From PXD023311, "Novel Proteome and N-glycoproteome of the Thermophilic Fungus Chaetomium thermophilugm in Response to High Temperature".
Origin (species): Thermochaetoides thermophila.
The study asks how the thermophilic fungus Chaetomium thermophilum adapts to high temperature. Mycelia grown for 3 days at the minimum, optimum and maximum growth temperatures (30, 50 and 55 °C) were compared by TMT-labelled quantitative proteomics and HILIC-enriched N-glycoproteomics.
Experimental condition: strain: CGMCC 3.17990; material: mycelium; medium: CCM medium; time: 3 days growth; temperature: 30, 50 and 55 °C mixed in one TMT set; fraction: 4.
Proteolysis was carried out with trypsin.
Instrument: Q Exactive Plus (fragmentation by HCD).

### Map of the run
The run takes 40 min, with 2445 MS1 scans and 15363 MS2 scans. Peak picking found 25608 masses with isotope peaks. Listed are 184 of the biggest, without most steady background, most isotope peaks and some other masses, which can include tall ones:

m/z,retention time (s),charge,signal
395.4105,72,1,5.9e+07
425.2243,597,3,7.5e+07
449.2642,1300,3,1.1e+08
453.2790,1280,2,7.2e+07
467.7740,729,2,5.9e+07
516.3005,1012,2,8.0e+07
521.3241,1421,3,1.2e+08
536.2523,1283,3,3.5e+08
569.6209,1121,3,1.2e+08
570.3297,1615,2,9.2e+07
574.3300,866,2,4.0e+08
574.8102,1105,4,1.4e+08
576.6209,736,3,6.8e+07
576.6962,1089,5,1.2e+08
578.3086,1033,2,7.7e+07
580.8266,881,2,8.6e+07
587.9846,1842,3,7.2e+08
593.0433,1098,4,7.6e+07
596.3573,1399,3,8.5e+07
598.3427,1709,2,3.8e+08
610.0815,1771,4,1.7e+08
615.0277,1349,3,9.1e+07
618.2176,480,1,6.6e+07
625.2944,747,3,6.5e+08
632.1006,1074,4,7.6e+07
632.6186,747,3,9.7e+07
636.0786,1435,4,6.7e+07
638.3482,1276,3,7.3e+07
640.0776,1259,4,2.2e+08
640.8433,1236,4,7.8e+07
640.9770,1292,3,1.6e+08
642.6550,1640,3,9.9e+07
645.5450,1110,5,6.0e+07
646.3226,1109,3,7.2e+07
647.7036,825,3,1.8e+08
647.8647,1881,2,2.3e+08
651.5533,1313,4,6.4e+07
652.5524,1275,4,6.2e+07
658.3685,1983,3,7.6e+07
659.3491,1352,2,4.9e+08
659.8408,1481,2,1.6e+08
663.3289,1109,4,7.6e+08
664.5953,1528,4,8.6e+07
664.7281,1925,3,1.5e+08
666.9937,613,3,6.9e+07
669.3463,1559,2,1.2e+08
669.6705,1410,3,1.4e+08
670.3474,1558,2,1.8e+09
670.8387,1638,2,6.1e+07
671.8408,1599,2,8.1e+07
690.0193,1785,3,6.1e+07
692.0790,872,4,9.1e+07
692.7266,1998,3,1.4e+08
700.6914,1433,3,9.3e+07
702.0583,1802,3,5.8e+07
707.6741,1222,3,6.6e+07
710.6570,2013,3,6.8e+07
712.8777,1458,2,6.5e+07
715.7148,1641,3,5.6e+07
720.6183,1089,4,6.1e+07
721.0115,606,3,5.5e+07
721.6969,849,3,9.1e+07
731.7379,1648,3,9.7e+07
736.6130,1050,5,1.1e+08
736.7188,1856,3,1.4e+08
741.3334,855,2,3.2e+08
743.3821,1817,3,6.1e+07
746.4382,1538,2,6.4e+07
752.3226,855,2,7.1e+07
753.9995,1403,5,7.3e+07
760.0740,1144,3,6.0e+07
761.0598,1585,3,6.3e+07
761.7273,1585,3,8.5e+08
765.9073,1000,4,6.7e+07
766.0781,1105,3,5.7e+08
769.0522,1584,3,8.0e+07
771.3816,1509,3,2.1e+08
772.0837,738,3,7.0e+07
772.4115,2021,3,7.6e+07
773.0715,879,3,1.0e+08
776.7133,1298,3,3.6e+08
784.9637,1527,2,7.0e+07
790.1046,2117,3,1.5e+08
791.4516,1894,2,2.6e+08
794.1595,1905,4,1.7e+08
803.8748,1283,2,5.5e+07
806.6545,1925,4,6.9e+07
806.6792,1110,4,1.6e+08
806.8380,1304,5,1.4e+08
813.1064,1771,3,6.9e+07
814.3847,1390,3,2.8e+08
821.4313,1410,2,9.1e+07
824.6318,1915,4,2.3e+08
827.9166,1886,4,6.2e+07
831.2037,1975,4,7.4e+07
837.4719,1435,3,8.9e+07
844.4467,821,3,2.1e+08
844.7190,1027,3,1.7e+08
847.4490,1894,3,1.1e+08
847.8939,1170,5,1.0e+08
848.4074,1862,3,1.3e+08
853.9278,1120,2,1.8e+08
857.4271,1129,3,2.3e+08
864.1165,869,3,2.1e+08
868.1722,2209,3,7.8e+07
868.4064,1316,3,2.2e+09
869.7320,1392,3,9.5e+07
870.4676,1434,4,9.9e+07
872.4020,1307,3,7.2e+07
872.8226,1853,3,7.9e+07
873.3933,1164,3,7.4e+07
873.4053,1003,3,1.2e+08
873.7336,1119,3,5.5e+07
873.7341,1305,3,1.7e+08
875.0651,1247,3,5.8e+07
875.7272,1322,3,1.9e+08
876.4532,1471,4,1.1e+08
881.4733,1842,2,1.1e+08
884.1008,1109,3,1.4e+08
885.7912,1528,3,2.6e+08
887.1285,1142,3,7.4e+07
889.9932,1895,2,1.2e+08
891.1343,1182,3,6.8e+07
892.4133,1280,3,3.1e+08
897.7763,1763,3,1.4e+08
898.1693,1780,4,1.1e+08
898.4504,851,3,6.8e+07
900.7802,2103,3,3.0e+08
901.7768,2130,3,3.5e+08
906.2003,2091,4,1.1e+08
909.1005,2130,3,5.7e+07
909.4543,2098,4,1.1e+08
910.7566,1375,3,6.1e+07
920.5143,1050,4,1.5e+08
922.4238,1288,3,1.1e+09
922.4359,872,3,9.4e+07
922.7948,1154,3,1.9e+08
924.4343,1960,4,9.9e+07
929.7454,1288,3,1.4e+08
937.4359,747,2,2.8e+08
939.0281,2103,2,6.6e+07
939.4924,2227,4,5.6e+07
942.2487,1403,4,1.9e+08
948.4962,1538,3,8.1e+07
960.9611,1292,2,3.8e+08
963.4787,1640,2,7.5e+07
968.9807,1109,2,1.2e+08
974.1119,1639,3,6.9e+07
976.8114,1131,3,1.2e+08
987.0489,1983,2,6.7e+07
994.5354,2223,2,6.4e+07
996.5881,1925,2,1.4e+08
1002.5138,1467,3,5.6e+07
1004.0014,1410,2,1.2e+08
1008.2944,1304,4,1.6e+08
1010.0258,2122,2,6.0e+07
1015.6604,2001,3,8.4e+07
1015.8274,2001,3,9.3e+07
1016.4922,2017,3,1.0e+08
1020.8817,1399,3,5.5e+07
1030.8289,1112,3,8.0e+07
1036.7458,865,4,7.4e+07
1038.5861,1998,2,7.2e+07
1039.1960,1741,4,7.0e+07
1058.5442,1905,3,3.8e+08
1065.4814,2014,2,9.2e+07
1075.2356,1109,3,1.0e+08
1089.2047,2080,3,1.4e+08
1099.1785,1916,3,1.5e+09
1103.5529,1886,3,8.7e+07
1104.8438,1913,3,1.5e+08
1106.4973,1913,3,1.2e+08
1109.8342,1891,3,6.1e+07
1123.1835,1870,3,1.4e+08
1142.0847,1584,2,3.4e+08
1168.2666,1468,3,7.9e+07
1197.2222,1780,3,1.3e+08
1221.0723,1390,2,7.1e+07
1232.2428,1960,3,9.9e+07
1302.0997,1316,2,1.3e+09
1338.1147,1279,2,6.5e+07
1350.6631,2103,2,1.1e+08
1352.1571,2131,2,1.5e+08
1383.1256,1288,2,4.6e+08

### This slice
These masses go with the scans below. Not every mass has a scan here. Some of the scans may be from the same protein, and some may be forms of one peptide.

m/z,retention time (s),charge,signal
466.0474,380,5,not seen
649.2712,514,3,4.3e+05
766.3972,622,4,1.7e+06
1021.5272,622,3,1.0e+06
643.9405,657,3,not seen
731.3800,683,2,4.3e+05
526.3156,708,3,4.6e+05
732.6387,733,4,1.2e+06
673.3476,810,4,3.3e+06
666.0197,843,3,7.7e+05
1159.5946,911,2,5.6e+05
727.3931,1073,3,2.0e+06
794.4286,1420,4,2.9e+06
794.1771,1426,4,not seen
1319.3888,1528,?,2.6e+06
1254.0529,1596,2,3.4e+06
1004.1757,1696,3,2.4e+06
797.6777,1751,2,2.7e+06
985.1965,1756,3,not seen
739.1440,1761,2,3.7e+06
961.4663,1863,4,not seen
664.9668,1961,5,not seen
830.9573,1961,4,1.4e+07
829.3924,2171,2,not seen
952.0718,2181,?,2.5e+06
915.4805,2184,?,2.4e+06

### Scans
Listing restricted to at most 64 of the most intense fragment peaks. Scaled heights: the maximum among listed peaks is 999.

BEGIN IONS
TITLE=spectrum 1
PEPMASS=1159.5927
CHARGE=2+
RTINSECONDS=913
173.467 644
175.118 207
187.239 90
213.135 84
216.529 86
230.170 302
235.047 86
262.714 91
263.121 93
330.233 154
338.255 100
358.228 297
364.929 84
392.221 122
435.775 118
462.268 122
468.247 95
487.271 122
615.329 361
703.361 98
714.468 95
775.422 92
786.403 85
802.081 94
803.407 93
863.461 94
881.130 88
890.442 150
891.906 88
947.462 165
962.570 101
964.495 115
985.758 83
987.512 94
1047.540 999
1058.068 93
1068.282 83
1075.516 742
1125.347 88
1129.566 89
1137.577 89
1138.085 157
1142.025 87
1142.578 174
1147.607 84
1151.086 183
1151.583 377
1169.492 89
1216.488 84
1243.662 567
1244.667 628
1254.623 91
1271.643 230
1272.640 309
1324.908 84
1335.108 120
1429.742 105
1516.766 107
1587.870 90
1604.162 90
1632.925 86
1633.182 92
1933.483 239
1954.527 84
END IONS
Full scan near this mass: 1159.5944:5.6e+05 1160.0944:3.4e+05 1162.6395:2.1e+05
Assignments:
m/z 175.118: y1
m/z 230.170: tag ion
m/z 330.233: a1
m/z 358.228: b1
m/z 462.268: y4
m/z 487.271: b2
m/z 615.329: b3
m/z 803.407: b5
m/z 863.461: y9
m/z 890.442: b6
m/z 947.462: b7
m/z 1047.540: y11
m/z 1075.516: b8
m/z 1151.086: precursor-NH3^2
m/z 1151.583: precursor-NH3^2 13C
m/z 1243.662: y13
m/z 1244.667: y13 13C
m/z 1254.623: b10-NH3
m/z 1271.643: b10
m/z 1272.640: b10 13C
Best candidate: (+229.16)-QQ(+0.98)QSTSGQPVPSGTTAATVSR
Match confidence: 95%

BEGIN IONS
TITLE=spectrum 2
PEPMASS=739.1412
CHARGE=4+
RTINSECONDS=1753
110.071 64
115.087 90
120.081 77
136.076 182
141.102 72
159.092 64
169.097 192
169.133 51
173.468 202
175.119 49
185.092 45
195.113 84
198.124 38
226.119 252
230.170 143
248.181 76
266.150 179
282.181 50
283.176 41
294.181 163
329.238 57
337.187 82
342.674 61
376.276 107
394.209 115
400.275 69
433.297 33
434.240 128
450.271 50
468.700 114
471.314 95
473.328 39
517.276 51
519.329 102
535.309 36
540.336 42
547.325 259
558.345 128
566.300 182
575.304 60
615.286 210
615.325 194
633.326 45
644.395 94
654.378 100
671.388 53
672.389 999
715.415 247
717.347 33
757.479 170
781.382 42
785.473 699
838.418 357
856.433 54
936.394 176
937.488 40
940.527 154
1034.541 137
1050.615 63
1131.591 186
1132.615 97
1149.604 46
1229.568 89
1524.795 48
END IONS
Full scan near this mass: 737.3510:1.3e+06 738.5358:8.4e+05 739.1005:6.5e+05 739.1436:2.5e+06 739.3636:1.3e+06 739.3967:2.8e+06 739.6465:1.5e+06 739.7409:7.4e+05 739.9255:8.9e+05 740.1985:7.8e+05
Assignments:
m/z 141.102: int. PA-CO
m/z 169.097: int. PA
m/z 175.119: y1
m/z 185.092: int. PS
m/z 195.113: int. PP
m/z 198.124: int. PQ-CO
m/z 226.119: int. PQ
m/z 230.170: tag ion
m/z 266.150: int. PPA
m/z 282.181: int. PAI
m/z 294.181: int. PPV
m/z 329.238: b1
m/z 337.187: int. PAPA
m/z 342.674: y6-H3PO4^2
m/z 394.209: int. PAPQ
m/z 400.275: b2
m/z 434.240: int. PPAPA
m/z 450.271: int. PAPAI
m/z 468.700: y8^2
m/z 471.314: b3
m/z 540.336: b4-H2O
m/z 547.325: int. PPAPAI
m/z 558.345: b4
m/z 566.300: y11-H3PO4^2
m/z 615.286: y11^2
m/z 615.325: y5
m/z 644.395: a5
m/z 654.378: b5-H2O
m/z 672.389: b5
m/z 757.479: a6
m/z 785.473: b6
m/z 838.418: y8-H3PO4
m/z 936.394: y8
m/z 937.488: y9-H3PO4
m/z 1034.541: y10-H3PO4
m/z 1050.615: b9
m/z 1131.591: y11-H3PO4
m/z 1229.568: y11
m/z 1524.795: y15-H3PO4
Best candidate: (+229.16)-VAASNIPPAPAIPAPQPPVPGS(+79.97)PSQQR
Match confidence: 98%

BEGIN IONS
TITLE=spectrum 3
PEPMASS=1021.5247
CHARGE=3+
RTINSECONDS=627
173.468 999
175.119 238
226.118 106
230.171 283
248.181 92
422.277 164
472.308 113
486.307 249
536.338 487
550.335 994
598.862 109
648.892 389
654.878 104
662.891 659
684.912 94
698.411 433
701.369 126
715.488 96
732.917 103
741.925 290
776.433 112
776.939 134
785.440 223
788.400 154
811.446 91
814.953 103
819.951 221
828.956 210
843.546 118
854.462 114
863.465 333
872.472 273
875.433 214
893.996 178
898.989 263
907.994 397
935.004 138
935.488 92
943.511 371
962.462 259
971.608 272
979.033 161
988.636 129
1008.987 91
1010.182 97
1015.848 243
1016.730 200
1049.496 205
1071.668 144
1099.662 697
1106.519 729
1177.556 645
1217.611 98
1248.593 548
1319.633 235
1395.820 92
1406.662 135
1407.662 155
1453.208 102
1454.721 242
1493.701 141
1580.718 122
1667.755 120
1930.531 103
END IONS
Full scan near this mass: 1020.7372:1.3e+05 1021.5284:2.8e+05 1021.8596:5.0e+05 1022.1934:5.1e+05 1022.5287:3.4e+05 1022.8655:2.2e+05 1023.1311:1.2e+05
Assignments:
m/z 175.119: y1
m/z 226.118: int. QP
m/z 230.171: tag ion
m/z 422.277: b3^2
m/z 486.307: b4^2
m/z 550.335: b5^2
m/z 598.862: b6^2
m/z 662.891: b7^2
m/z 698.411: b8^2
m/z 701.369: y6
m/z 715.488: b2
m/z 732.917: b9-H2O^2
m/z 741.925: b9^2
m/z 776.433: b10-H2O^2
m/z 776.939: b10-H2O^2 13C
m/z 785.440: b10^2
m/z 788.400: y7
m/z 819.951: b11-H2O^2
m/z 828.956: b11^2
m/z 843.546: b3
m/z 863.465: b12-H2O^2
m/z 872.472: b12^2
m/z 875.433: y8
m/z 898.989: b13-H2O^2
m/z 907.994: b13^2
m/z 935.004: b14-NH3^2
m/z 943.511: b14^2
m/z 962.462: y9
m/z 971.608: b4
m/z 979.033: b15^2
m/z 1015.848: precursor-NH3^3
m/z 1049.496: y10
m/z 1071.668: a5
m/z 1099.662: b5
m/z 1106.519: y11
m/z 1177.556: y12
m/z 1248.593: y13
m/z 1319.633: y14
m/z 1395.820: b8
m/z 1406.662: y15
m/z 1407.662: y15 13C
m/z 1493.701: y16
m/z 1580.718: y17
m/z 1667.755: y18
Best candidate: (+229.16)-QK(+229.16)QQQPQASSSSAAAGSSSSAAQQQR
Match confidence: 99%

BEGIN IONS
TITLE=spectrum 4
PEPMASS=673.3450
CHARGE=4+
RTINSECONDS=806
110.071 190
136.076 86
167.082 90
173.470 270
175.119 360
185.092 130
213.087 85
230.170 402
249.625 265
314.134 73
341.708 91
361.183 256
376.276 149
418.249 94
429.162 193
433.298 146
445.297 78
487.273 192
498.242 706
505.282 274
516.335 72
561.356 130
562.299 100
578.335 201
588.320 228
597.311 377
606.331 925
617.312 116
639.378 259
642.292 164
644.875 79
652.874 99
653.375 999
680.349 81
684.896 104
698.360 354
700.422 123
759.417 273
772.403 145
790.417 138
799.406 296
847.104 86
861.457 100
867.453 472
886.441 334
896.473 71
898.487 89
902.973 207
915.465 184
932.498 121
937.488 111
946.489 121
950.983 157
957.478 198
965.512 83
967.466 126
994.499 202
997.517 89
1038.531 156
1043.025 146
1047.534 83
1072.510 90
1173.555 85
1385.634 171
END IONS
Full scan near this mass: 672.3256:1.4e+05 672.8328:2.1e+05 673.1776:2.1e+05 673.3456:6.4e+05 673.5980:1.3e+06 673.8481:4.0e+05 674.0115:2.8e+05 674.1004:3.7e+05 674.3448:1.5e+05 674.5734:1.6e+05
Assignments:
m/z 110.071: H immonium
m/z 167.082: int. PS-H2O
m/z 175.119: y1
m/z 185.092: int. PS
m/z 213.087: int. PD
m/z 230.170: tag ion
m/z 249.625: y4^2
m/z 314.134: int. PDT
m/z 361.183: y3
m/z 418.249: b2
m/z 429.162: int. PDTD
m/z 445.297: int. SK(+229.16)
m/z 487.273: b3-H2O
m/z 498.242: y4
m/z 505.282: b3
m/z 516.335: int. ASK(+229.16)
m/z 578.335: a4
m/z 588.320: b4-H2O
m/z 597.311: y5
m/z 606.331: b4
m/z 653.375: b9^2
m/z 680.349: y6-H2O
m/z 698.360: y6
m/z 700.422: int. PSASK(+229.16)
m/z 759.417: b11^2
m/z 772.403: b6-H2O
m/z 790.417: b6
m/z 799.406: y7
m/z 861.457: b7
m/z 867.453: b13^2
m/z 886.441: y8
m/z 902.973: b14^2
m/z 915.465: y15^2
m/z 937.488: b15-H2O^2
m/z 946.489: b15^2
m/z 950.983: y16^2
m/z 957.478: y9
m/z 994.499: y17^2
m/z 1038.531: b17-H2O^2
m/z 1043.025: y18^2
m/z 1047.534: b17^2
m/z 1072.510: y10
m/z 1173.555: y11
m/z 1385.634: y13
Best candidate: (+229.16)-TSSTPSASK(+229.16)PDTDASTTVHADR
Match confidence: 99%

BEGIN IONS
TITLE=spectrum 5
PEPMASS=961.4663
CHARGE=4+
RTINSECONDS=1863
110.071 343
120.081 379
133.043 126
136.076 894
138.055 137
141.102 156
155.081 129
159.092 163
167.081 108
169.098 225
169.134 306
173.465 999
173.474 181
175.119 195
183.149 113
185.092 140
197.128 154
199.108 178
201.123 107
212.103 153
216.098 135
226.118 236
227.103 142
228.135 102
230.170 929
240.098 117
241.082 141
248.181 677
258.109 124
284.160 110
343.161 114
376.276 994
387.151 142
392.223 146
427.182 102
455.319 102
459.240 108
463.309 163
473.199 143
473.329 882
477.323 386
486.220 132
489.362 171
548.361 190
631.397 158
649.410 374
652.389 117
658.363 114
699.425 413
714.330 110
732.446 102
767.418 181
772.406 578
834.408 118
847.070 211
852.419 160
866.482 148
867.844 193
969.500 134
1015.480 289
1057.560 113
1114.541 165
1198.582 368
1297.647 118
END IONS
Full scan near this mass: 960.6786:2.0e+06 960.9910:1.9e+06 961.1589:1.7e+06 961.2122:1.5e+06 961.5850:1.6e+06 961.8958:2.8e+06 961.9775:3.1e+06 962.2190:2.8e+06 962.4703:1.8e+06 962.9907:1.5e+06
Assignments:
m/z 133.043: C(cam) immonium
m/z 136.076: Y immonium
m/z 230.170: tag ion
m/z 376.276: y1
m/z 427.182: int. PVDD
m/z 455.319: y2-H2O
m/z 473.329: y2
m/z 631.397: y4
m/z 658.363: b4
m/z 732.446: y5
m/z 772.406: b5
m/z 1198.582: b9
m/z 1297.647: b10
Best candidate: (+229.16)-LGEENPVDDVPPSPEDLC(+57.02)C(+57.02)IM(+15.99)YTSGSTGTPK(+229.16) as its M+3 isotope
Match confidence: 90%

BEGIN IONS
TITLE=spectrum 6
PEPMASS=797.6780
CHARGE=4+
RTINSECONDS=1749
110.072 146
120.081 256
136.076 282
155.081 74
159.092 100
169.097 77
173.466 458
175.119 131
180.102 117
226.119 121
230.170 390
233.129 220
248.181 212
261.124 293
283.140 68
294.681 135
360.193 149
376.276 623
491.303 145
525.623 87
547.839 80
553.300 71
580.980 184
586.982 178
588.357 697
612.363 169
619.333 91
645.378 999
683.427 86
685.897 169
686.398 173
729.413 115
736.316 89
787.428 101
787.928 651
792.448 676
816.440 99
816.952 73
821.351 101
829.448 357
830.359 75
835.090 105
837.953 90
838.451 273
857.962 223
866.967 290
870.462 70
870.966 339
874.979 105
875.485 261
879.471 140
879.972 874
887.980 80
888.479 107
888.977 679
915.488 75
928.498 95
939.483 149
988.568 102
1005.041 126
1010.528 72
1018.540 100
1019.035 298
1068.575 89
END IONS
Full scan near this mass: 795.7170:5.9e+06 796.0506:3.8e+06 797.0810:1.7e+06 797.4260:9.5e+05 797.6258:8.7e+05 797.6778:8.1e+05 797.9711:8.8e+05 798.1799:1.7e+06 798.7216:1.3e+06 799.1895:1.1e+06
Assignments:
m/z 110.072: H immonium
m/z 120.081: F immonium
m/z 136.076: Y immonium
m/z 230.170: tag ion
m/z 294.681: y3^2
m/z 360.193: int. PYV
m/z 376.276: y1
m/z 491.303: y2
m/z 547.839: b5^2
m/z 588.357: y3
m/z 612.363: b6^2
m/z 645.378: y4
m/z 685.897: b7^2
m/z 686.398: b7^2 13C
m/z 729.413: b8^2
m/z 792.448: y5
m/z 875.485: y6-CH4SO
m/z 887.980: b11^2
m/z 888.479: b11^2 13C
m/z 888.977: b11^2 13C2
m/z 939.483: y6
m/z 988.568: y7-CH4SO
Best candidate: (+229.16)-K(+229.16)LHQEEFSN(+0.98)TTPYVIM(+15.99)FGPDK(+229.16) as its M+2 isotope
Match confidence: 75%
Runners-up: (+229.16)-K(+229.16)LHQEEFSNTTPYVIM(+15.99)FGPDK(+229.16) as its M+3 isotope [10%]
Either deamidation, or the instrument picked a heavier isotope.

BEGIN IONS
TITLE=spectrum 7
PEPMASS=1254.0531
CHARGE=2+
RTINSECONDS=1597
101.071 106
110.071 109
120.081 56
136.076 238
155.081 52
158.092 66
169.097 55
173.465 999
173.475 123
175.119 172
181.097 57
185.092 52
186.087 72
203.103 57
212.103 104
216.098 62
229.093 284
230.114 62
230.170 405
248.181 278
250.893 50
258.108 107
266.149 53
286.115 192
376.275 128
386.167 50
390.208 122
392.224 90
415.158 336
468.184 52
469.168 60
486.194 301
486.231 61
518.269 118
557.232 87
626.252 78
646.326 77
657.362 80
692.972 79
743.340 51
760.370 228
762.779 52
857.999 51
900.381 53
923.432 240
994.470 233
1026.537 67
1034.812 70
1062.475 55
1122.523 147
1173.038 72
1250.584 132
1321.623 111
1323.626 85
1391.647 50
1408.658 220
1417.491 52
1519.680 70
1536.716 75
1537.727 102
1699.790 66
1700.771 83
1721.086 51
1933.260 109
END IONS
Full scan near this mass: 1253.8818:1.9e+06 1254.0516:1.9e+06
Assignments: no ion series assigned
Best candidate: unidentified

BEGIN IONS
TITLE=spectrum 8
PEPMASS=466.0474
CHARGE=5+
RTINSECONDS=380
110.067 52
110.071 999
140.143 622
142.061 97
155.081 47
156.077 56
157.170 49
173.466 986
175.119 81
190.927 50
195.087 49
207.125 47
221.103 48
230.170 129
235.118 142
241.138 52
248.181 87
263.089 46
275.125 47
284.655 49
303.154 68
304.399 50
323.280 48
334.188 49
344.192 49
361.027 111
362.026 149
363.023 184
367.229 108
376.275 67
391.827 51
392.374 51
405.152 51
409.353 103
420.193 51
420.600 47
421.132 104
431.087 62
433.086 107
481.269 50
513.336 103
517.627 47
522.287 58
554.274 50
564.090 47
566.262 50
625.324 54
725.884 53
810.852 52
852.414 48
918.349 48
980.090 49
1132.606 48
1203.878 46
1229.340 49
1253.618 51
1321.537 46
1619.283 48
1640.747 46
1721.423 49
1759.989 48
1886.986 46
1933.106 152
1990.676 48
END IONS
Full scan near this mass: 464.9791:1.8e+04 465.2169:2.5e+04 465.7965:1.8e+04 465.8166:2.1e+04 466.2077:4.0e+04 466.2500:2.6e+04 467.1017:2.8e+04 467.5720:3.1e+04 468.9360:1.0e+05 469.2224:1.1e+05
Assignments:
m/z 110.071: H immonium
m/z 230.170: tag ion
m/z 241.138: b2^2
m/z 284.655: b3^2
m/z 367.229: b1
m/z 376.275: y1
m/z 481.269: b2
m/z 513.336: y2
m/z 522.287: y6^2
m/z 625.324: b4
m/z 725.884: y10^2
Best candidate: (+229.16)-HNSGPGPAAQHHQHQHK(+229.16)
Match confidence: 99%

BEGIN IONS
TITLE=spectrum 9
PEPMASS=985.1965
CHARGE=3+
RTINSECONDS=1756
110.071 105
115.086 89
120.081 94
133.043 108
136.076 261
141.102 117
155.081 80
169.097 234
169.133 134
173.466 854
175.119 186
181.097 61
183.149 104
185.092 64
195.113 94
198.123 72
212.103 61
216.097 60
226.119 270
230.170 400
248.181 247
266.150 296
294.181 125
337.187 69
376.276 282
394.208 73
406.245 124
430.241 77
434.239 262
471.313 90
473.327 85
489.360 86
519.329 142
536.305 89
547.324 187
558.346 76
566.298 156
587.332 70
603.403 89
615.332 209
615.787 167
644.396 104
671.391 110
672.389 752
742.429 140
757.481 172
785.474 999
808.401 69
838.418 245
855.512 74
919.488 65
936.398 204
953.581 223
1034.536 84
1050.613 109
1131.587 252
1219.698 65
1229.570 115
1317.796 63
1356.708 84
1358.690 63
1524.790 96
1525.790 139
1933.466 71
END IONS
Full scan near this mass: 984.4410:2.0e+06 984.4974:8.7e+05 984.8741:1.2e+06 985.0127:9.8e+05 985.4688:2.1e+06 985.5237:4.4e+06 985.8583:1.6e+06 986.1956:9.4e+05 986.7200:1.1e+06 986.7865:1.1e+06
Same neutral mass as scan 2, at another charge and at about the same time. Shared peaks include scan 2's b3, b4, b5, b6, b9, y1, y8 and y11.
Assignments:
m/z 175.119: y1
m/z 230.170: tag ion
m/z 266.150: int. PPA
m/z 294.181: int. PPV
m/z 337.187: int. PAPA
m/z 394.208: int. PAPQ
m/z 434.239: int. PPAPA
m/z 471.313: b3
m/z 547.324: int. PPAPAI
m/z 558.346: b4
m/z 566.298: y11-H3PO4^2
m/z 644.396: a5
m/z 672.389: b5
m/z 757.481: a6
m/z 785.474: b6
m/z 838.418: y8-H3PO4
m/z 936.398: y8
m/z 1034.536: y10-H3PO4
m/z 1050.613: b9
m/z 1131.587: y11-H3PO4
m/z 1229.570: y11
m/z 1356.708: y13-H3PO4
m/z 1524.790: y15-H3PO4
m/z 1525.790: y15-H3PO4 13C
Best candidate: (+229.16)-VAASNIPPAPAIPAPQPPVPGS(+79.97)PSQQR
Match confidence: 85%

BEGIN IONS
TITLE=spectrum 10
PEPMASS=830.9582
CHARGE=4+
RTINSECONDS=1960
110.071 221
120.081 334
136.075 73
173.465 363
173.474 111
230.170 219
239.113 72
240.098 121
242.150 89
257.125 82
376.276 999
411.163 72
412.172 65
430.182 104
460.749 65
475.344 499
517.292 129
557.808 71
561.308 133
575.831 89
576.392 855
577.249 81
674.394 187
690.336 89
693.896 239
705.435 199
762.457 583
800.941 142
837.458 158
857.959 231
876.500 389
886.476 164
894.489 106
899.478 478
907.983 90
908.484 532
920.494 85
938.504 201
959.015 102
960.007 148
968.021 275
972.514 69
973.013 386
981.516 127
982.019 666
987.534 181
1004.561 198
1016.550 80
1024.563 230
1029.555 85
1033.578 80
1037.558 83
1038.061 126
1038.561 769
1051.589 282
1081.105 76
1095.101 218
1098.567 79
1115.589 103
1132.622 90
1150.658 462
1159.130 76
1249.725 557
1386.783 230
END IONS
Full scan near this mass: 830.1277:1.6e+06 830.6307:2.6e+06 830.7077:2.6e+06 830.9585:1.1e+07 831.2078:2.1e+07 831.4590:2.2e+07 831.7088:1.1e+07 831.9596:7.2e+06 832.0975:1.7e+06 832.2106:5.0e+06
Assignments:
m/z 110.071: H immonium
m/z 120.081: F immonium
m/z 136.075: Y immonium
m/z 230.170: tag ion
m/z 242.150: int. IQ
m/z 257.125: int. QQ
m/z 376.276: y1
m/z 475.344: y2
m/z 557.808: y8-H2O^2
m/z 561.308: b3
m/z 576.392: y3
m/z 674.394: b4
m/z 693.896: b10^2
m/z 705.435: y4
m/z 762.457: y5
m/z 837.458: b5
m/z 876.500: y6
m/z 920.494: b6-H2O
m/z 938.504: b6
m/z 987.534: y7-NH3
m/z 1004.561: y7
m/z 1033.578: b7-H2O
m/z 1037.558: b16^2
m/z 1038.061: b16^2 13C
m/z 1038.561: b16^2 13C2
m/z 1051.589: b7
m/z 1115.589: y8-NH3
m/z 1132.622: y8
m/z 1150.658: b8
m/z 1249.725: b9
m/z 1386.783: b10
Best candidate: (+229.16)-TTELYTLVVHPNN(+0.98)TFLIQQNGETVK(+229.16) as its M+2 isotope
Match confidence: 45%
Runners-up: (+229.16)-TTELYTLVVHPN(+0.98)NTFLIQQNGETVK(+229.16) as its M+2 isotope [35%]; (+229.16)-TTELYTLVVHPNNTFLIQQNGETVK(+229.16) as its M+3 isotope [5%]
Either deamidation, or the instrument picked a heavier isotope.

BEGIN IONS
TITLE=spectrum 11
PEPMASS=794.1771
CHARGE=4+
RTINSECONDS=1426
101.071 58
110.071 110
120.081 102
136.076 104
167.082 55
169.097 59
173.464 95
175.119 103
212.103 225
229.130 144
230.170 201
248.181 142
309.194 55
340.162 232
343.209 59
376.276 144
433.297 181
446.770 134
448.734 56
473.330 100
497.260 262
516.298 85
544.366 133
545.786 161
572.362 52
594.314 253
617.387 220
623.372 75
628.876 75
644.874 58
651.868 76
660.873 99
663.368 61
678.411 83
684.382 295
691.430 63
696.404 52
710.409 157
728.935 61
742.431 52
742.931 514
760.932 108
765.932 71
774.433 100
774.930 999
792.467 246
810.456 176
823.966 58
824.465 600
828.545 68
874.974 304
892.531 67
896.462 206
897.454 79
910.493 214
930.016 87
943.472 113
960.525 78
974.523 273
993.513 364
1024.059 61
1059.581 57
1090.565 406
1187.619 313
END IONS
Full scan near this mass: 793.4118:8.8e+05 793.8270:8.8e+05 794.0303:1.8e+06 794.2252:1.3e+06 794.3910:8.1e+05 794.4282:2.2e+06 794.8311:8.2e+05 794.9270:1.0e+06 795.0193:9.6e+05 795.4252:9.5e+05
Assignments:
m/z 101.071: Q immonium
m/z 110.071: H immonium
m/z 120.081: F immonium
m/z 175.119: y1
m/z 212.103: int. PN
m/z 230.170: tag ion
m/z 340.162: int. PNQ
m/z 446.770: b4^2
m/z 448.734: y8^2
m/z 497.260: y9^2
m/z 545.786: y10^2
m/z 594.314: y11^2
m/z 651.868: b8-H2O^2
m/z 660.873: b8^2
m/z 684.382: y6
m/z 710.409: b9^2
m/z 765.932: b10-H2O^2
m/z 774.930: b10^2
m/z 824.465: b11^2
m/z 892.531: b4
m/z 896.462: y8
m/z 930.016: b13^2
m/z 993.513: y9
m/z 1090.565: y10
m/z 1187.619: y11
Best candidate: (+229.16)-M(+15.99)SAK(+229.16)PPFSVEVPNQPPPPDGHTTIR
Match confidence: 99%

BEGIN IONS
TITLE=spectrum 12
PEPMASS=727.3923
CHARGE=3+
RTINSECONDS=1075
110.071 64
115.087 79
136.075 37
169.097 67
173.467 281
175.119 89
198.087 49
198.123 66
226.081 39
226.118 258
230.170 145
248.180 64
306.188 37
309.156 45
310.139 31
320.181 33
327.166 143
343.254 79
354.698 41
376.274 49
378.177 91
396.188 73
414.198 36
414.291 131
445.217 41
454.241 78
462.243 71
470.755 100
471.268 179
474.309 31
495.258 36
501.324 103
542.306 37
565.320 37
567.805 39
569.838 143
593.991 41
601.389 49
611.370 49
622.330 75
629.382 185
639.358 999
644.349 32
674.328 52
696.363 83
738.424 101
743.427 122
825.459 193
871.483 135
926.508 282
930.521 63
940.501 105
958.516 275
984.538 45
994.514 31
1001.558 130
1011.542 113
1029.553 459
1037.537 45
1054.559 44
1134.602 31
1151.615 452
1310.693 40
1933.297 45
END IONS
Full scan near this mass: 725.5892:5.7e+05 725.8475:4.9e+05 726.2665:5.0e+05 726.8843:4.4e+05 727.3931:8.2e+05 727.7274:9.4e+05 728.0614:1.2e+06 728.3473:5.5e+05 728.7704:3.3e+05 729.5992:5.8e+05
Assignments:
m/z 169.097: int. AP
m/z 175.119: y1
m/z 198.123: int. PQ-CO
m/z 226.118: int. PQ
m/z 230.170: tag ion
m/z 309.156: int. PQT-H2O
m/z 320.181: y6^2
m/z 327.166: int. PQT
m/z 343.254: b1
m/z 414.198: int. PQTS
m/z 414.291: b2
m/z 454.241: y4-NH3
m/z 471.268: y4
m/z 501.324: b3
m/z 542.306: y5
m/z 567.805: y11-NH3^2
m/z 601.389: a4
m/z 611.370: b4-H2O
m/z 622.330: y6-NH3
m/z 629.382: b4
m/z 639.358: y6
m/z 738.424: y7
m/z 743.427: b5
m/z 825.459: y8
m/z 871.483: b6
m/z 926.508: y9
m/z 930.521: a7
m/z 940.501: b7-H2O
m/z 958.516: b7
m/z 1001.558: a8
m/z 1011.542: b8-H2O
m/z 1029.553: b8
m/z 1037.537: y10-NH3
m/z 1054.559: y10
m/z 1151.615: y11
Best candidate: (+229.16)-LASQNQSAPQTSVPAPAQR
Match confidence: 99%

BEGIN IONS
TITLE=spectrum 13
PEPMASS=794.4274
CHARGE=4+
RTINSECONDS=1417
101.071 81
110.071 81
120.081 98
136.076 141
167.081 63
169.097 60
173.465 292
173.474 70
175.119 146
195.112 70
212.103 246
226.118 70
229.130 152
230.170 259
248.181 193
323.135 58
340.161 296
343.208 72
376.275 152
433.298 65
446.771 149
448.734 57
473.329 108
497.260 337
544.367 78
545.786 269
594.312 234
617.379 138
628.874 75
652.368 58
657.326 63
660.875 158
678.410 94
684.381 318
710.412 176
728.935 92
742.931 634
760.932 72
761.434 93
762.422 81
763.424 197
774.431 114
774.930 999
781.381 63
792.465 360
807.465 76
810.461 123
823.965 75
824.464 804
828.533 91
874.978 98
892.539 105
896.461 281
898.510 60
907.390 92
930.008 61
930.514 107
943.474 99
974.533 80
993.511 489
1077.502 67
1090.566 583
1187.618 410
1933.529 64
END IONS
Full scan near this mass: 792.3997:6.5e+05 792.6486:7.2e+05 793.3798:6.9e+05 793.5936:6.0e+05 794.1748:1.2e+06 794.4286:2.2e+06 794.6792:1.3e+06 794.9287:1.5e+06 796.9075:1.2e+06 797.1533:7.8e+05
Assignments:
m/z 101.071: Q immonium
m/z 110.071: H immonium
m/z 120.081: F immonium
m/z 175.119: y1
m/z 195.112: int. PP
m/z 212.103: int. PN
m/z 226.118: int. QP
m/z 230.170: tag ion
m/z 340.161: int. PNQ
m/z 446.771: b4^2
m/z 448.734: y8^2
m/z 497.260: y9^2
m/z 545.786: y10^2
m/z 594.312: y11^2
m/z 657.326: int. PPFSVE
m/z 660.875: b8^2
m/z 684.381: y6
m/z 710.412: b9^2
m/z 774.930: b10^2
m/z 824.464: b11^2
m/z 828.533: b4-CH4SO
m/z 892.539: b4
m/z 896.461: y8
m/z 930.008: b13^2
m/z 930.514: b13^2 13C
m/z 993.511: y9
m/z 1090.566: y10
m/z 1187.618: y11
Best candidate: (+229.16)-M(+15.99)SAK(+229.16)PPFSVEVPNQPPPPDGHTTIR as its M+1 isotope
Match confidence: 95%

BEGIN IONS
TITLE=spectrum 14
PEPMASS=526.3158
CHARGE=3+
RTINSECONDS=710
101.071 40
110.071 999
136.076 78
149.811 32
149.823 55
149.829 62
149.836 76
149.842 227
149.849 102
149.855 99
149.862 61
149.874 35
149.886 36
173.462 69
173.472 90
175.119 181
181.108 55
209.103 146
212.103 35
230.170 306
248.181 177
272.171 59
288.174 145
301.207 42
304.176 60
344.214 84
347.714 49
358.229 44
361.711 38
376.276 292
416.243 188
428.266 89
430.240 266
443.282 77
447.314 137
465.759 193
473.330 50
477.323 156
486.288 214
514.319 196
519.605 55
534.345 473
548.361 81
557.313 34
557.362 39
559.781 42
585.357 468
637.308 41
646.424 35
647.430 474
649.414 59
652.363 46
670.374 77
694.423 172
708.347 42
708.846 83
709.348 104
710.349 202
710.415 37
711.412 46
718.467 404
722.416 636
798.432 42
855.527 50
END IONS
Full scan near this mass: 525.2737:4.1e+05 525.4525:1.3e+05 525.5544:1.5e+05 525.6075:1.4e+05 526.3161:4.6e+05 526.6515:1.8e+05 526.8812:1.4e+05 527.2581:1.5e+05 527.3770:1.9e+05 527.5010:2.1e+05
Assignments:
m/z 110.071: H immonium
m/z 181.108: int. AH-CO
m/z 209.103: int. AH
m/z 230.170: tag ion
m/z 344.214: b1
m/z 361.711: b5^2
m/z 376.276: y1
m/z 428.266: y6^2
m/z 430.240: b6^2
m/z 443.282: b2
m/z 447.314: y2
m/z 465.759: b7^2
m/z 514.319: b3
m/z 534.345: y3
m/z 557.362: a4
m/z 585.357: b4
m/z 647.430: y4
m/z 694.423: a5
m/z 718.467: y5
m/z 722.416: b5
m/z 855.527: y6
Best candidate: (+229.16)-NVAAHHAISAK(+229.16)
Match confidence: 99%

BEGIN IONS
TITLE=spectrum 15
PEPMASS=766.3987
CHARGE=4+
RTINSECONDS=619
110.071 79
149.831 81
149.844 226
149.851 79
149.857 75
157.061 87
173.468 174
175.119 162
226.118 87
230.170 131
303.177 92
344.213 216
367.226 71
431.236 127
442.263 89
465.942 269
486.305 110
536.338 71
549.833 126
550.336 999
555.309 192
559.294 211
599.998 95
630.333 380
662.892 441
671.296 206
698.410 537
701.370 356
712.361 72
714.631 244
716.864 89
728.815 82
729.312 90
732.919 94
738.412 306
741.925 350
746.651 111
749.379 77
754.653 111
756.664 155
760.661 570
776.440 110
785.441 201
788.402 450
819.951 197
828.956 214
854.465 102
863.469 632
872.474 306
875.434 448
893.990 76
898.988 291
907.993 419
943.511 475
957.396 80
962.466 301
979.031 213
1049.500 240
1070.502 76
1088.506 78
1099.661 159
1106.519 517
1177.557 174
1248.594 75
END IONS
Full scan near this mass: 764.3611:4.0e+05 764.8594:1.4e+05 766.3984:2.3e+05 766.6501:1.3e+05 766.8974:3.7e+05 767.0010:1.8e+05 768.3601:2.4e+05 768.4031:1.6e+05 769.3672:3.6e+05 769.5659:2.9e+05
Same neutral mass as scan 3, in a different charge state and at about the same time. Shared peaks include that scan's y6, y7, y8, y9, y10, y11, y12 and y13.
Assignments:
m/z 175.119: y1
m/z 226.118: int. QP
m/z 230.170: tag ion
m/z 303.177: y2
m/z 431.236: y3
m/z 486.305: b4^2
m/z 550.336: b5^2
m/z 559.294: y4
m/z 630.333: y5
m/z 662.892: b7^2
m/z 698.410: b8^2
m/z 701.370: y6
m/z 732.919: b9-H2O^2
m/z 741.925: b9^2
m/z 776.440: b10-H2O^2
m/z 785.441: b10^2
m/z 788.402: y7
m/z 819.951: b11-H2O^2
m/z 828.956: b11^2
m/z 863.469: b12-H2O^2
m/z 872.474: b12^2
m/z 875.434: y8
m/z 898.988: b13-H2O^2
m/z 907.993: b13^2
m/z 943.511: b14^2
m/z 962.466: y9
m/z 979.031: b15^2
m/z 1049.500: y10
m/z 1088.506: y11-H2O
m/z 1099.661: b5
m/z 1106.519: y11
m/z 1177.557: y12
m/z 1248.594: y13
Best candidate: (+229.16)-QK(+229.16)QQQPQASSSSAAAGSSSSAAQQQR
Match confidence: 99%

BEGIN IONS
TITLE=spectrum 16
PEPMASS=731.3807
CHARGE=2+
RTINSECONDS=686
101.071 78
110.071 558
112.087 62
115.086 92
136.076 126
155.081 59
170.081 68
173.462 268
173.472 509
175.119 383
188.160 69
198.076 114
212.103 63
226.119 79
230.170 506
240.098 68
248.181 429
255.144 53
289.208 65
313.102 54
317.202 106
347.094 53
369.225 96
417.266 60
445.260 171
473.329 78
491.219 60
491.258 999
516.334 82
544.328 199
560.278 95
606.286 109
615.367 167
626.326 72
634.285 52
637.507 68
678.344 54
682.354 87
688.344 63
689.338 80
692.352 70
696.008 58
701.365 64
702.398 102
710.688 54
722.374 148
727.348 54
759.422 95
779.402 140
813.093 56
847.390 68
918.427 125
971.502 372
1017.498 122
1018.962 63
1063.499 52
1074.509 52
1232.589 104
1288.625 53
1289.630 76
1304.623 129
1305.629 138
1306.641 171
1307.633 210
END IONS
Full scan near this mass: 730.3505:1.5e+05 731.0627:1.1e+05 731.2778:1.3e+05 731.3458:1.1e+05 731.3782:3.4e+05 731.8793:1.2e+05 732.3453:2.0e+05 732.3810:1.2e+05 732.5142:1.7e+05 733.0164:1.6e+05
Assignments:
m/z 101.071: Q immonium
m/z 112.087: R-NH3 immonium
m/z 175.119: y1
m/z 230.170: tag ion
m/z 289.208: a1
m/z 317.202: b1
m/z 417.266: a2
m/z 445.260: b2
m/z 491.258: y5
m/z 516.334: a3
m/z 544.328: b3
m/z 606.286: y6
m/z 615.367: b4
m/z 702.398: b5
m/z 722.374: precursor-H2O^2
m/z 759.422: b6
m/z 847.390: y9
m/z 918.427: y10
m/z 971.502: b8
m/z 1017.498: y11
Best candidate: (+229.16)-SQVASGPN(+0.98)GTGTR
Match confidence: 99%

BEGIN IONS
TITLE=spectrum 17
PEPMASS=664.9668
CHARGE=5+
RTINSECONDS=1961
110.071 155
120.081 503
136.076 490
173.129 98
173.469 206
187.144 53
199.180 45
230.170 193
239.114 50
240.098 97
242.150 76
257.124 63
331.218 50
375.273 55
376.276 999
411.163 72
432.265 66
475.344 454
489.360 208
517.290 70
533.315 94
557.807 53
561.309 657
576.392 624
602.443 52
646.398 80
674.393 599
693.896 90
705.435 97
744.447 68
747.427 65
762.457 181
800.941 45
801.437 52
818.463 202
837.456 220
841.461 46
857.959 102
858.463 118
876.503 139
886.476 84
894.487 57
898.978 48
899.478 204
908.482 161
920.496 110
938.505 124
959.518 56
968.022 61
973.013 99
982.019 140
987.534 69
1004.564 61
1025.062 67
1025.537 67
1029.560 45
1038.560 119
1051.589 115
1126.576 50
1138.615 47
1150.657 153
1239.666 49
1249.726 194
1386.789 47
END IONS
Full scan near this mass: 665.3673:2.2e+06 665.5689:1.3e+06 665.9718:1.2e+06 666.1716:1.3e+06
Assignments:
m/z 110.071: H immonium
m/z 120.081: F immonium
m/z 136.076: Y immonium
m/z 230.170: tag ion
m/z 242.150: int. IQ
m/z 257.124: int. QQ
m/z 331.218: b1
m/z 376.276: y1
m/z 432.265: b2
m/z 475.344: y2
m/z 533.315: a3
m/z 557.807: y8-H2O^2
m/z 561.309: b3
m/z 576.392: y3
m/z 646.398: a4
m/z 674.393: b4
m/z 693.896: b10^2
m/z 705.435: y4
m/z 744.447: y5-H2O
m/z 762.457: y5
m/z 837.456: b5
m/z 876.503: y6
m/z 920.496: b6-H2O
m/z 938.505: b6
m/z 987.534: y7-NH3
m/z 1004.564: y7
m/z 1051.589: b7
m/z 1150.657: b8
m/z 1249.726: b9
m/z 1386.789: b10
Best candidate: (+229.16)-TTELYTLVVHPNN(+0.98)TFLIQQNGETVK(+229.16) as its M+2 isotope
Match confidence: 40%
Runners-up: (+229.16)-TTELYTLVVHPN(+0.98)NTFLIQQNGETVK(+229.16) as its M+2 isotope [30%]; (+229.16)-TTELYTLVVHPNNTFLIQQNGETVK(+229.16) as its M+3 isotope [15%]; (+229.16)-TTELYTLVVHPNNTFLIQ(+0.98)QNGETVK(+229.16) as its M+2 isotope [5%]
Either deamidation, or the instrument picked a heavier isotope.

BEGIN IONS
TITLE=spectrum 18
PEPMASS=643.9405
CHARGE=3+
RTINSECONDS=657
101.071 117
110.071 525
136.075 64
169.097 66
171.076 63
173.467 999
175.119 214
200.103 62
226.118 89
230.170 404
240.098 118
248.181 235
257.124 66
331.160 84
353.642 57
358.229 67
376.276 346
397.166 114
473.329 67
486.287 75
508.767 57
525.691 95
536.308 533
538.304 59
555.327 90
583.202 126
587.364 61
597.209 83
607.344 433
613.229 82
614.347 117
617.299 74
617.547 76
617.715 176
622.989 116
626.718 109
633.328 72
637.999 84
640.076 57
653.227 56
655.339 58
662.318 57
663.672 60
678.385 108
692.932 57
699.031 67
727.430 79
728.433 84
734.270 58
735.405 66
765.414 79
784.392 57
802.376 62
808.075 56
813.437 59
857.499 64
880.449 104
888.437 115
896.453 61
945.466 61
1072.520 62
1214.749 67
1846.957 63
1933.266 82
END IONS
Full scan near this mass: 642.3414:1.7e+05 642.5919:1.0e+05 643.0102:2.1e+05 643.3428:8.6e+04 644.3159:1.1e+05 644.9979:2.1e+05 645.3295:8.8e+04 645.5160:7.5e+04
Assignments:
m/z 110.071: H immonium
m/z 230.170: tag ion
m/z 376.276: y1
m/z 397.166: a3
m/z 525.691: b10^2
m/z 536.308: y2
m/z 583.202: b11^2
m/z 597.209: b5
m/z 607.344: y3
m/z 617.715: b12-H2O^2
m/z 626.718: b12^2
m/z 653.227: b13-H2O^2
m/z 678.385: y4
m/z 734.270: b6
m/z 765.414: y5
m/z 880.449: y6
Best candidate: (+42.01)-MNHGDHGGSDDSAAC(+57.02)K(+229.16)
Match confidence: 99%

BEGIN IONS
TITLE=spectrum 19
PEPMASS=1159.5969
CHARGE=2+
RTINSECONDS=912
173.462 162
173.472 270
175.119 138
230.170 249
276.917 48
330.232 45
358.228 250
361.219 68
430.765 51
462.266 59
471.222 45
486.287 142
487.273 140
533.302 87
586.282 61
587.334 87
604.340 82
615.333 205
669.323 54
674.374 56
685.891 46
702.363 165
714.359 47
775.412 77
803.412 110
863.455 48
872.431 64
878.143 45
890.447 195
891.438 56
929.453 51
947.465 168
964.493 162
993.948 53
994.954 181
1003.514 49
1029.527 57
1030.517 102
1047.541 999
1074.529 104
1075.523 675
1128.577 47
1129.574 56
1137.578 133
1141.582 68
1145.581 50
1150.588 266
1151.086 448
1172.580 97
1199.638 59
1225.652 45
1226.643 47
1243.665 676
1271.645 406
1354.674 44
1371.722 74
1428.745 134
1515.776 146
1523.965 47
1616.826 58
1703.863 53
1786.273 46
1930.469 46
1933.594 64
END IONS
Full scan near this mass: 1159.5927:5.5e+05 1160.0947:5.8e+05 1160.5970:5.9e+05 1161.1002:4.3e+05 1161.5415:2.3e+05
Same precursor as scan 1 and at about the same time. A modification may sit on another residue here, which would move the fragments between the two sites. Recurring here: scan 1's b7, b8, b10, y1, y4, y9, y11 and y13.
Assignments:
m/z 175.119: y1
m/z 230.170: tag ion
m/z 330.232: a1
m/z 358.228: b1
m/z 361.219: y3
m/z 462.266: y4
m/z 486.287: b2
m/z 533.302: y5
m/z 587.334: a3
m/z 604.340: y6
m/z 615.333: b3
m/z 702.363: b4
m/z 775.412: a5
m/z 803.412: b5
m/z 863.455: y9
m/z 872.431: b6-H2O
m/z 890.447: b6
m/z 929.453: b7-H2O
m/z 947.465: b7
m/z 1029.527: y11-H2O
m/z 1030.517: y11-NH3
m/z 1047.541: y11
m/z 1075.523: b8
m/z 1129.574: y12-NH3
m/z 1150.588: precursor-H2O^2
m/z 1151.086: precursor-NH3^2
m/z 1172.580: b9
m/z 1225.652: y13-H2O
m/z 1226.643: y13-NH3
m/z 1243.665: y13
m/z 1271.645: b10
m/z 1371.722: y14
m/z 1428.745: y15
m/z 1515.776: y16
m/z 1616.826: y17
m/z 1703.863: y18
Best candidate: (+229.16)-QQQ(+0.98)STSGQPVPSGTTAATVSR
Match confidence: 50%
Runners-up: (+229.16)-QQ(+0.98)QSTSGQPVPSGTTAATVSR [45%]
The doubt is over which residue is modified.

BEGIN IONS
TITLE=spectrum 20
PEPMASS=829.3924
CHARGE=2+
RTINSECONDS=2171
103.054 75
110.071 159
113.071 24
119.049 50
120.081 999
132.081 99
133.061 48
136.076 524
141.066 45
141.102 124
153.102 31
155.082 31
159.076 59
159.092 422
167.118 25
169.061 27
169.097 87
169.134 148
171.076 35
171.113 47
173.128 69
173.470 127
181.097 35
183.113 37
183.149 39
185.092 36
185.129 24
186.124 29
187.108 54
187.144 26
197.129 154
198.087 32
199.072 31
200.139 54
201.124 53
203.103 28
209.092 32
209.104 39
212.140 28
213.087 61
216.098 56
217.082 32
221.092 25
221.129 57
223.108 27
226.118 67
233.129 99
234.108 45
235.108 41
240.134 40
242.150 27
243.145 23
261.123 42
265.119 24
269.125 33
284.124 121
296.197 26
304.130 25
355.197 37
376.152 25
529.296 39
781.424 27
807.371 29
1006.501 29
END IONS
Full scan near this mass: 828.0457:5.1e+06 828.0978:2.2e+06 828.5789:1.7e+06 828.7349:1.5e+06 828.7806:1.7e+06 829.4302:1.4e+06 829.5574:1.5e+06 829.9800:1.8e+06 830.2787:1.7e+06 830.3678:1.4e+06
Assignments: no ion series assigned
Best candidate: no reliable match

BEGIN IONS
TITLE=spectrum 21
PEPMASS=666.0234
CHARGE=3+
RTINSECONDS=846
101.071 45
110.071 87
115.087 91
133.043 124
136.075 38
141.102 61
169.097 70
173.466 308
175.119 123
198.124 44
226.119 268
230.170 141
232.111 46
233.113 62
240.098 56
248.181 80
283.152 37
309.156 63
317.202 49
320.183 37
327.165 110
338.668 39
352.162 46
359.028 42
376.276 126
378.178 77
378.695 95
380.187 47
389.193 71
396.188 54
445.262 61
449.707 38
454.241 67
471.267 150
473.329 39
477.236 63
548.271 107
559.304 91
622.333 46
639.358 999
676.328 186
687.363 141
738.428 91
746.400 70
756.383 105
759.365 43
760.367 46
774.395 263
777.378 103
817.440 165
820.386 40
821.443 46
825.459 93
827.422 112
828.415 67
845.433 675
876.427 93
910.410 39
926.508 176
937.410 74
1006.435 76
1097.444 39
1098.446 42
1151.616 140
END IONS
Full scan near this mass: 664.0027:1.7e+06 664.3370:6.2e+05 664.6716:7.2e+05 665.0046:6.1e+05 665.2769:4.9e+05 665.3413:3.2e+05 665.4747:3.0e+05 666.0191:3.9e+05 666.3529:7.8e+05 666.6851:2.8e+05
Compared with scan 12, the neutral mass is about 184.11 Da lighter. The peaks in common include that scan's y1, y4, y6, y6^2, y7, y8, y9 and y11. Shifted by that mass: scan 12's b6 to 687.363 (b4 here), b7 to 774.395 (b5 here), b8 to 845.433 (b6 here).
Assignments:
m/z 101.071: Q immonium
m/z 141.102: int. AP-CO
m/z 169.097: int. AP
m/z 175.119: y1
m/z 198.124: int. PQ-CO
m/z 226.119: int. PQ
m/z 230.170: tag ion
m/z 309.156: int. PQT-H2O
m/z 317.202: b1
m/z 320.183: y6^2
m/z 327.165: int. PQT
m/z 445.262: b2
m/z 454.241: y4-NH3
m/z 471.267: y4
m/z 559.304: b3
m/z 622.333: y6-NH3
m/z 639.358: y6
m/z 687.363: b4
m/z 738.428: y7
m/z 746.400: a5
m/z 756.383: b5-H2O
m/z 774.395: b5
m/z 817.440: a6
m/z 825.459: y8
m/z 827.422: b6-H2O
m/z 845.433: b6
m/z 926.508: y9
m/z 1151.616: y11
Best candidate: (+229.16)-SQNQSAPQTSVPAPAQR
Match confidence: 99%

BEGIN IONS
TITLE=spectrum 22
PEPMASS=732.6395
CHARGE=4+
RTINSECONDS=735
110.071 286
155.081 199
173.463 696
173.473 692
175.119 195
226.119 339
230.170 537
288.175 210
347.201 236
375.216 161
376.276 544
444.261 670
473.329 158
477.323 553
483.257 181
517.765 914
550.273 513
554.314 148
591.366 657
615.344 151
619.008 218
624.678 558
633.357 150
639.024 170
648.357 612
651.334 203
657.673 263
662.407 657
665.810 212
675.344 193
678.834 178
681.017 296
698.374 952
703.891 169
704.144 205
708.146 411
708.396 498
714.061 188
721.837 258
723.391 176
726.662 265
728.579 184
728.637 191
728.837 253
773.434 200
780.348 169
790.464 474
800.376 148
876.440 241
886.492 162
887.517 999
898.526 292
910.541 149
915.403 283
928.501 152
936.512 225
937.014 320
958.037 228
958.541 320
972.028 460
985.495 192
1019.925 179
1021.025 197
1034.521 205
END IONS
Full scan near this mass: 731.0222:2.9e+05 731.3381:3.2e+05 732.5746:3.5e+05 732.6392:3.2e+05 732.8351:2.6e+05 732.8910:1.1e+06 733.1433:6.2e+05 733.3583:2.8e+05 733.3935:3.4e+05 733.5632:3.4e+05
Assignments:
m/z 110.071: H immonium
m/z 155.081: int. GP
m/z 226.119: int. APG
m/z 230.170: tag ion
m/z 375.216: b4^2
m/z 376.276: y1
m/z 444.261: y7^2
m/z 477.323: y2
m/z 483.257: b6^2
m/z 517.765: b7-H3PO4^2
m/z 591.366: y3
m/z 662.407: y4
m/z 681.017: b14^3
m/z 708.146: precursor-H3PO4^4
m/z 708.396: precursor-H3PO4^4 13C
m/z 773.434: y6-NH3
m/z 790.464: y6
m/z 887.517: y7
m/z 898.526: y14^2
m/z 936.512: b13-H3PO4^2
m/z 937.014: b13-H3PO4^2 13C
m/z 958.541: y8
m/z 972.028: b14-H3PO4^2
m/z 985.495: b13^2
m/z 1021.025: b14^2
m/z 1034.521: b7-H3PO4
Best candidate: (+229.16)-RHPESES(+79.97)PK(+229.16)GPTQAPGAANTK(+229.16)
Match confidence: 98%

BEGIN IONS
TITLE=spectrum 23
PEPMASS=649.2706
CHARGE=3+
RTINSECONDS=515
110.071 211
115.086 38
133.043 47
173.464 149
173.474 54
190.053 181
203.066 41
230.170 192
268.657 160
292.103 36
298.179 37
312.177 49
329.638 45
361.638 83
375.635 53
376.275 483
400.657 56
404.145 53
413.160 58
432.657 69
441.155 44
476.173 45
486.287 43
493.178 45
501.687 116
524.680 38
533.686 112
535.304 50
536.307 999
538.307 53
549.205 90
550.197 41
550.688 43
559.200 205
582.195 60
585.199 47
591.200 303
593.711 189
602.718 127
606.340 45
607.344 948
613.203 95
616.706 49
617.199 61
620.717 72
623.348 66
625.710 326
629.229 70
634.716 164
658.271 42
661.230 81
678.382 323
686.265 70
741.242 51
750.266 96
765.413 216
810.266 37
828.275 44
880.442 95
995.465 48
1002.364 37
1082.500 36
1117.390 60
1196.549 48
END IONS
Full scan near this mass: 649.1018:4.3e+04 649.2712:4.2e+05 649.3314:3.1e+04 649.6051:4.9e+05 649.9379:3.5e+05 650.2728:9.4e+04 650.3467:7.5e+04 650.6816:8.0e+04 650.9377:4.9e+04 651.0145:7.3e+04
Compared with scan 18, this peptide measures about 15.99 Da heavier. Recurring here: scan 18's y1, y2, y3, y4, y5 and y6. Moved by the same mass, divided by the ion's charge: scan 18's b5 to 613.203, b6 to 750.266, b10^2 to 533.686, b11^2 to 591.200, b12^2 to 634.716.
Assignments:
m/z 110.071: H immonium
m/z 133.043: C(cam) immonium
m/z 190.053: b1
m/z 203.066: int. SD
m/z 230.170: tag ion
m/z 268.657: y2^2
m/z 375.635: b6^2
m/z 376.275: y1
m/z 404.145: b7^2
m/z 413.160: a3
m/z 432.657: b8^2
m/z 441.155: b3
m/z 476.173: b9^2
m/z 524.680: b10-H2O^2
m/z 533.686: b10^2
m/z 536.307: y2
m/z 549.205: b5-CH4SO
m/z 582.195: b11-H2O^2
m/z 591.200: b11^2
m/z 607.344: y3
m/z 613.203: b5
m/z 625.710: b12-H2O^2
m/z 634.716: b12^2
m/z 661.230: b13-H2O^2
m/z 678.382: y4
m/z 686.265: b6-CH4SO
m/z 750.266: b6
m/z 765.413: y5
m/z 880.442: y6
m/z 995.465: y7
m/z 1002.364: b10-CH4SO
m/z 1082.500: y8
m/z 1117.390: b11-CH4SO
m/z 1196.549: y10
Best candidate: (+42.01)-M(+15.99)NHGDHGGSDDSAAC(+57.02)K(+229.16)
Match confidence: 99%

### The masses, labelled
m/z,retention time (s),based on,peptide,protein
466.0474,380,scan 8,(+229.16)-HNSGPGPAAQHHQHQHK(+229.16),Swiss Army Knife RNA repair protein HAD domain-containing protein (G0SB46)
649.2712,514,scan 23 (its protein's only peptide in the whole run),(+42.01)-M(+15.99)NHGDHGGSDDSAAC(+57.02)K(+229.16),Copper transport protein (G0RZR0) (rests on one peptide)
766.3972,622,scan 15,(+229.16)-QK(+229.16)QQQPQASSSSAAAGSSSSAAQQQR,Class E vacuolar protein-sorting machinery protein HSE1 (G0SAH4)
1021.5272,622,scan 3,(+229.16)-QK(+229.16)QQQPQASSSSAAAGSSSSAAQQQR,Class E vacuolar protein-sorting machinery protein HSE1 (G0SAH4)
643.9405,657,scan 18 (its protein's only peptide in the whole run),(+42.01)-MNHGDHGGSDDSAAC(+57.02)K(+229.16),Copper transport protein (G0RZR0) (rests on one peptide)
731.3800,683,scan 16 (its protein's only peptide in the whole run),(+229.16)-SQVASGPN(+0.98)GTGTR,GTP cyclohydrolase 1 (G0SD20) (rests on one peptide)
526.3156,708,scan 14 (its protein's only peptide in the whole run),(+229.16)-NVAAHHAISAK(+229.16),Calnexin-like protein (G0SBH4) (rests on one peptide)
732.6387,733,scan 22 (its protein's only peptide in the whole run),(+229.16)-RHPESES(+79.97)PK(+229.16)GPTQAPGAANTK(+229.16),Fe2OG dioxygenase domain-containing protein (G0S9U3) (rests on one peptide)
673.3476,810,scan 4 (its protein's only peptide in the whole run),(+229.16)-TSSTPSASK(+229.16)PDTDASTTVHADR,Fe2OG dioxygenase domain-containing protein (G0S9U3) (rests on one peptide)
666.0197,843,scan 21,(+229.16)-SQNQSAPQTSVPAPAQR,NUP53
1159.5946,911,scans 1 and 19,(+229.16)-QQ(+0.98)QSTSGQPVPSGTTAATVSR,Class E vacuolar protein-sorting machinery protein HSE1 (G0SAH4)
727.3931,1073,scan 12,(+229.16)-LASQNQSAPQTSVPAPAQR,NUP53
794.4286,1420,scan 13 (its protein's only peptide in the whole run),(+229.16)-M(+15.99)SAK(+229.16)PPFSVEVPNQPPPPDGHTTIR as its M+1 isotope,AMP-dependent synthetase/ligase domain-containing protein (G0S3P9) (rests on one peptide)
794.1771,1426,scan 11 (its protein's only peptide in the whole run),(+229.16)-M(+15.99)SAK(+229.16)PPFSVEVPNQPPPPDGHTTIR,AMP-dependent synthetase/ligase domain-containing protein (G0S3P9) (rests on one peptide)
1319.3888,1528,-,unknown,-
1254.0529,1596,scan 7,unknown,-
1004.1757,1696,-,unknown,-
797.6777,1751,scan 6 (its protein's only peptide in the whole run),(+229.16)-K(+229.16)LHQEEFSN(+0.98)TTPYVIM(+15.99)FGPDK(+229.16) as its M+2 isotope (uncertain),Calnexin-like protein (G0SBH4) (rests on one peptide)
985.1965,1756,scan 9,(+229.16)-VAASNIPPAPAIPAPQPPVPGS(+79.97)PSQQR,Class E vacuolar protein-sorting machinery protein HSE1 (G0SAH4)
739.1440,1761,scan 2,(+229.16)-VAASNIPPAPAIPAPQPPVPGS(+79.97)PSQQR,Class E vacuolar protein-sorting machinery protein HSE1 (G0SAH4)
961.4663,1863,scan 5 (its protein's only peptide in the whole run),(+229.16)-LGEENPVDDVPPSPEDLC(+57.02)C(+57.02)IM(+15.99)YTSGSTGTPK(+229.16) as its M+3 isotope,AMP-dependent synthetase/ligase domain-containing protein (G0S3P9) (rests on one peptide)
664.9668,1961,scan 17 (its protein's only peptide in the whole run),(+229.16)-TTELYTLVVHPNN(+0.98)TFLIQQNGETVK(+229.16) as its M+2 isotope (uncertain),Calnexin-like protein (G0SBH4) (rests on one peptide)
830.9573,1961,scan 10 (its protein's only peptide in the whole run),(+229.16)-TTELYTLVVHPNN(+0.98)TFLIQQNGETVK(+229.16) as its M+2 isotope (uncertain),Calnexin-like protein (G0SBH4) (rests on one peptide)
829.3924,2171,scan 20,unknown,-
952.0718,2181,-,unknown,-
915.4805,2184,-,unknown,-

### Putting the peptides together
- Scans 1, 2, 3, 9, 15 and 19: 3 peptides of Class E vacuolar protein-sorting machinery protein HSE1 (CTHT_0042300, G0SAH4, Chaetomium thermophilum). These scans cover residues 184-230 and 558-584 of its 696 residues.
- Scans 4 and 22: 2 peptides of Fe2OG dioxygenase domain-containing protein (CTHT_0047190, G0S9U3, Chaetomium thermophilum). These scans cover residues 425-445 and 476-497 of its 1061 residues.
- Scans 5, 11 and 13: 2 peptides of AMP-dependent synthetase/ligase domain-containing protein (CTHT_0030170, G0S3P9, Chaetomium thermophilum). These scans cover residues 11-35 and 245-275 of its 694 residues.
- Scans 6, 10, 14 and 17: 3 peptides of Calnexin-like protein (CTHT_0053590, G0SBH4, Chaetomium thermophilum). These scans cover residues 117-127, 166-186 and 223-247 of its 575 residues.
- Scans 12 and 21: 2 peptides of Nucleoporin NUP53 (NUP53, G0S156, Chaetomium thermophilum). These scans cover residues 81-99 of its 426 residues.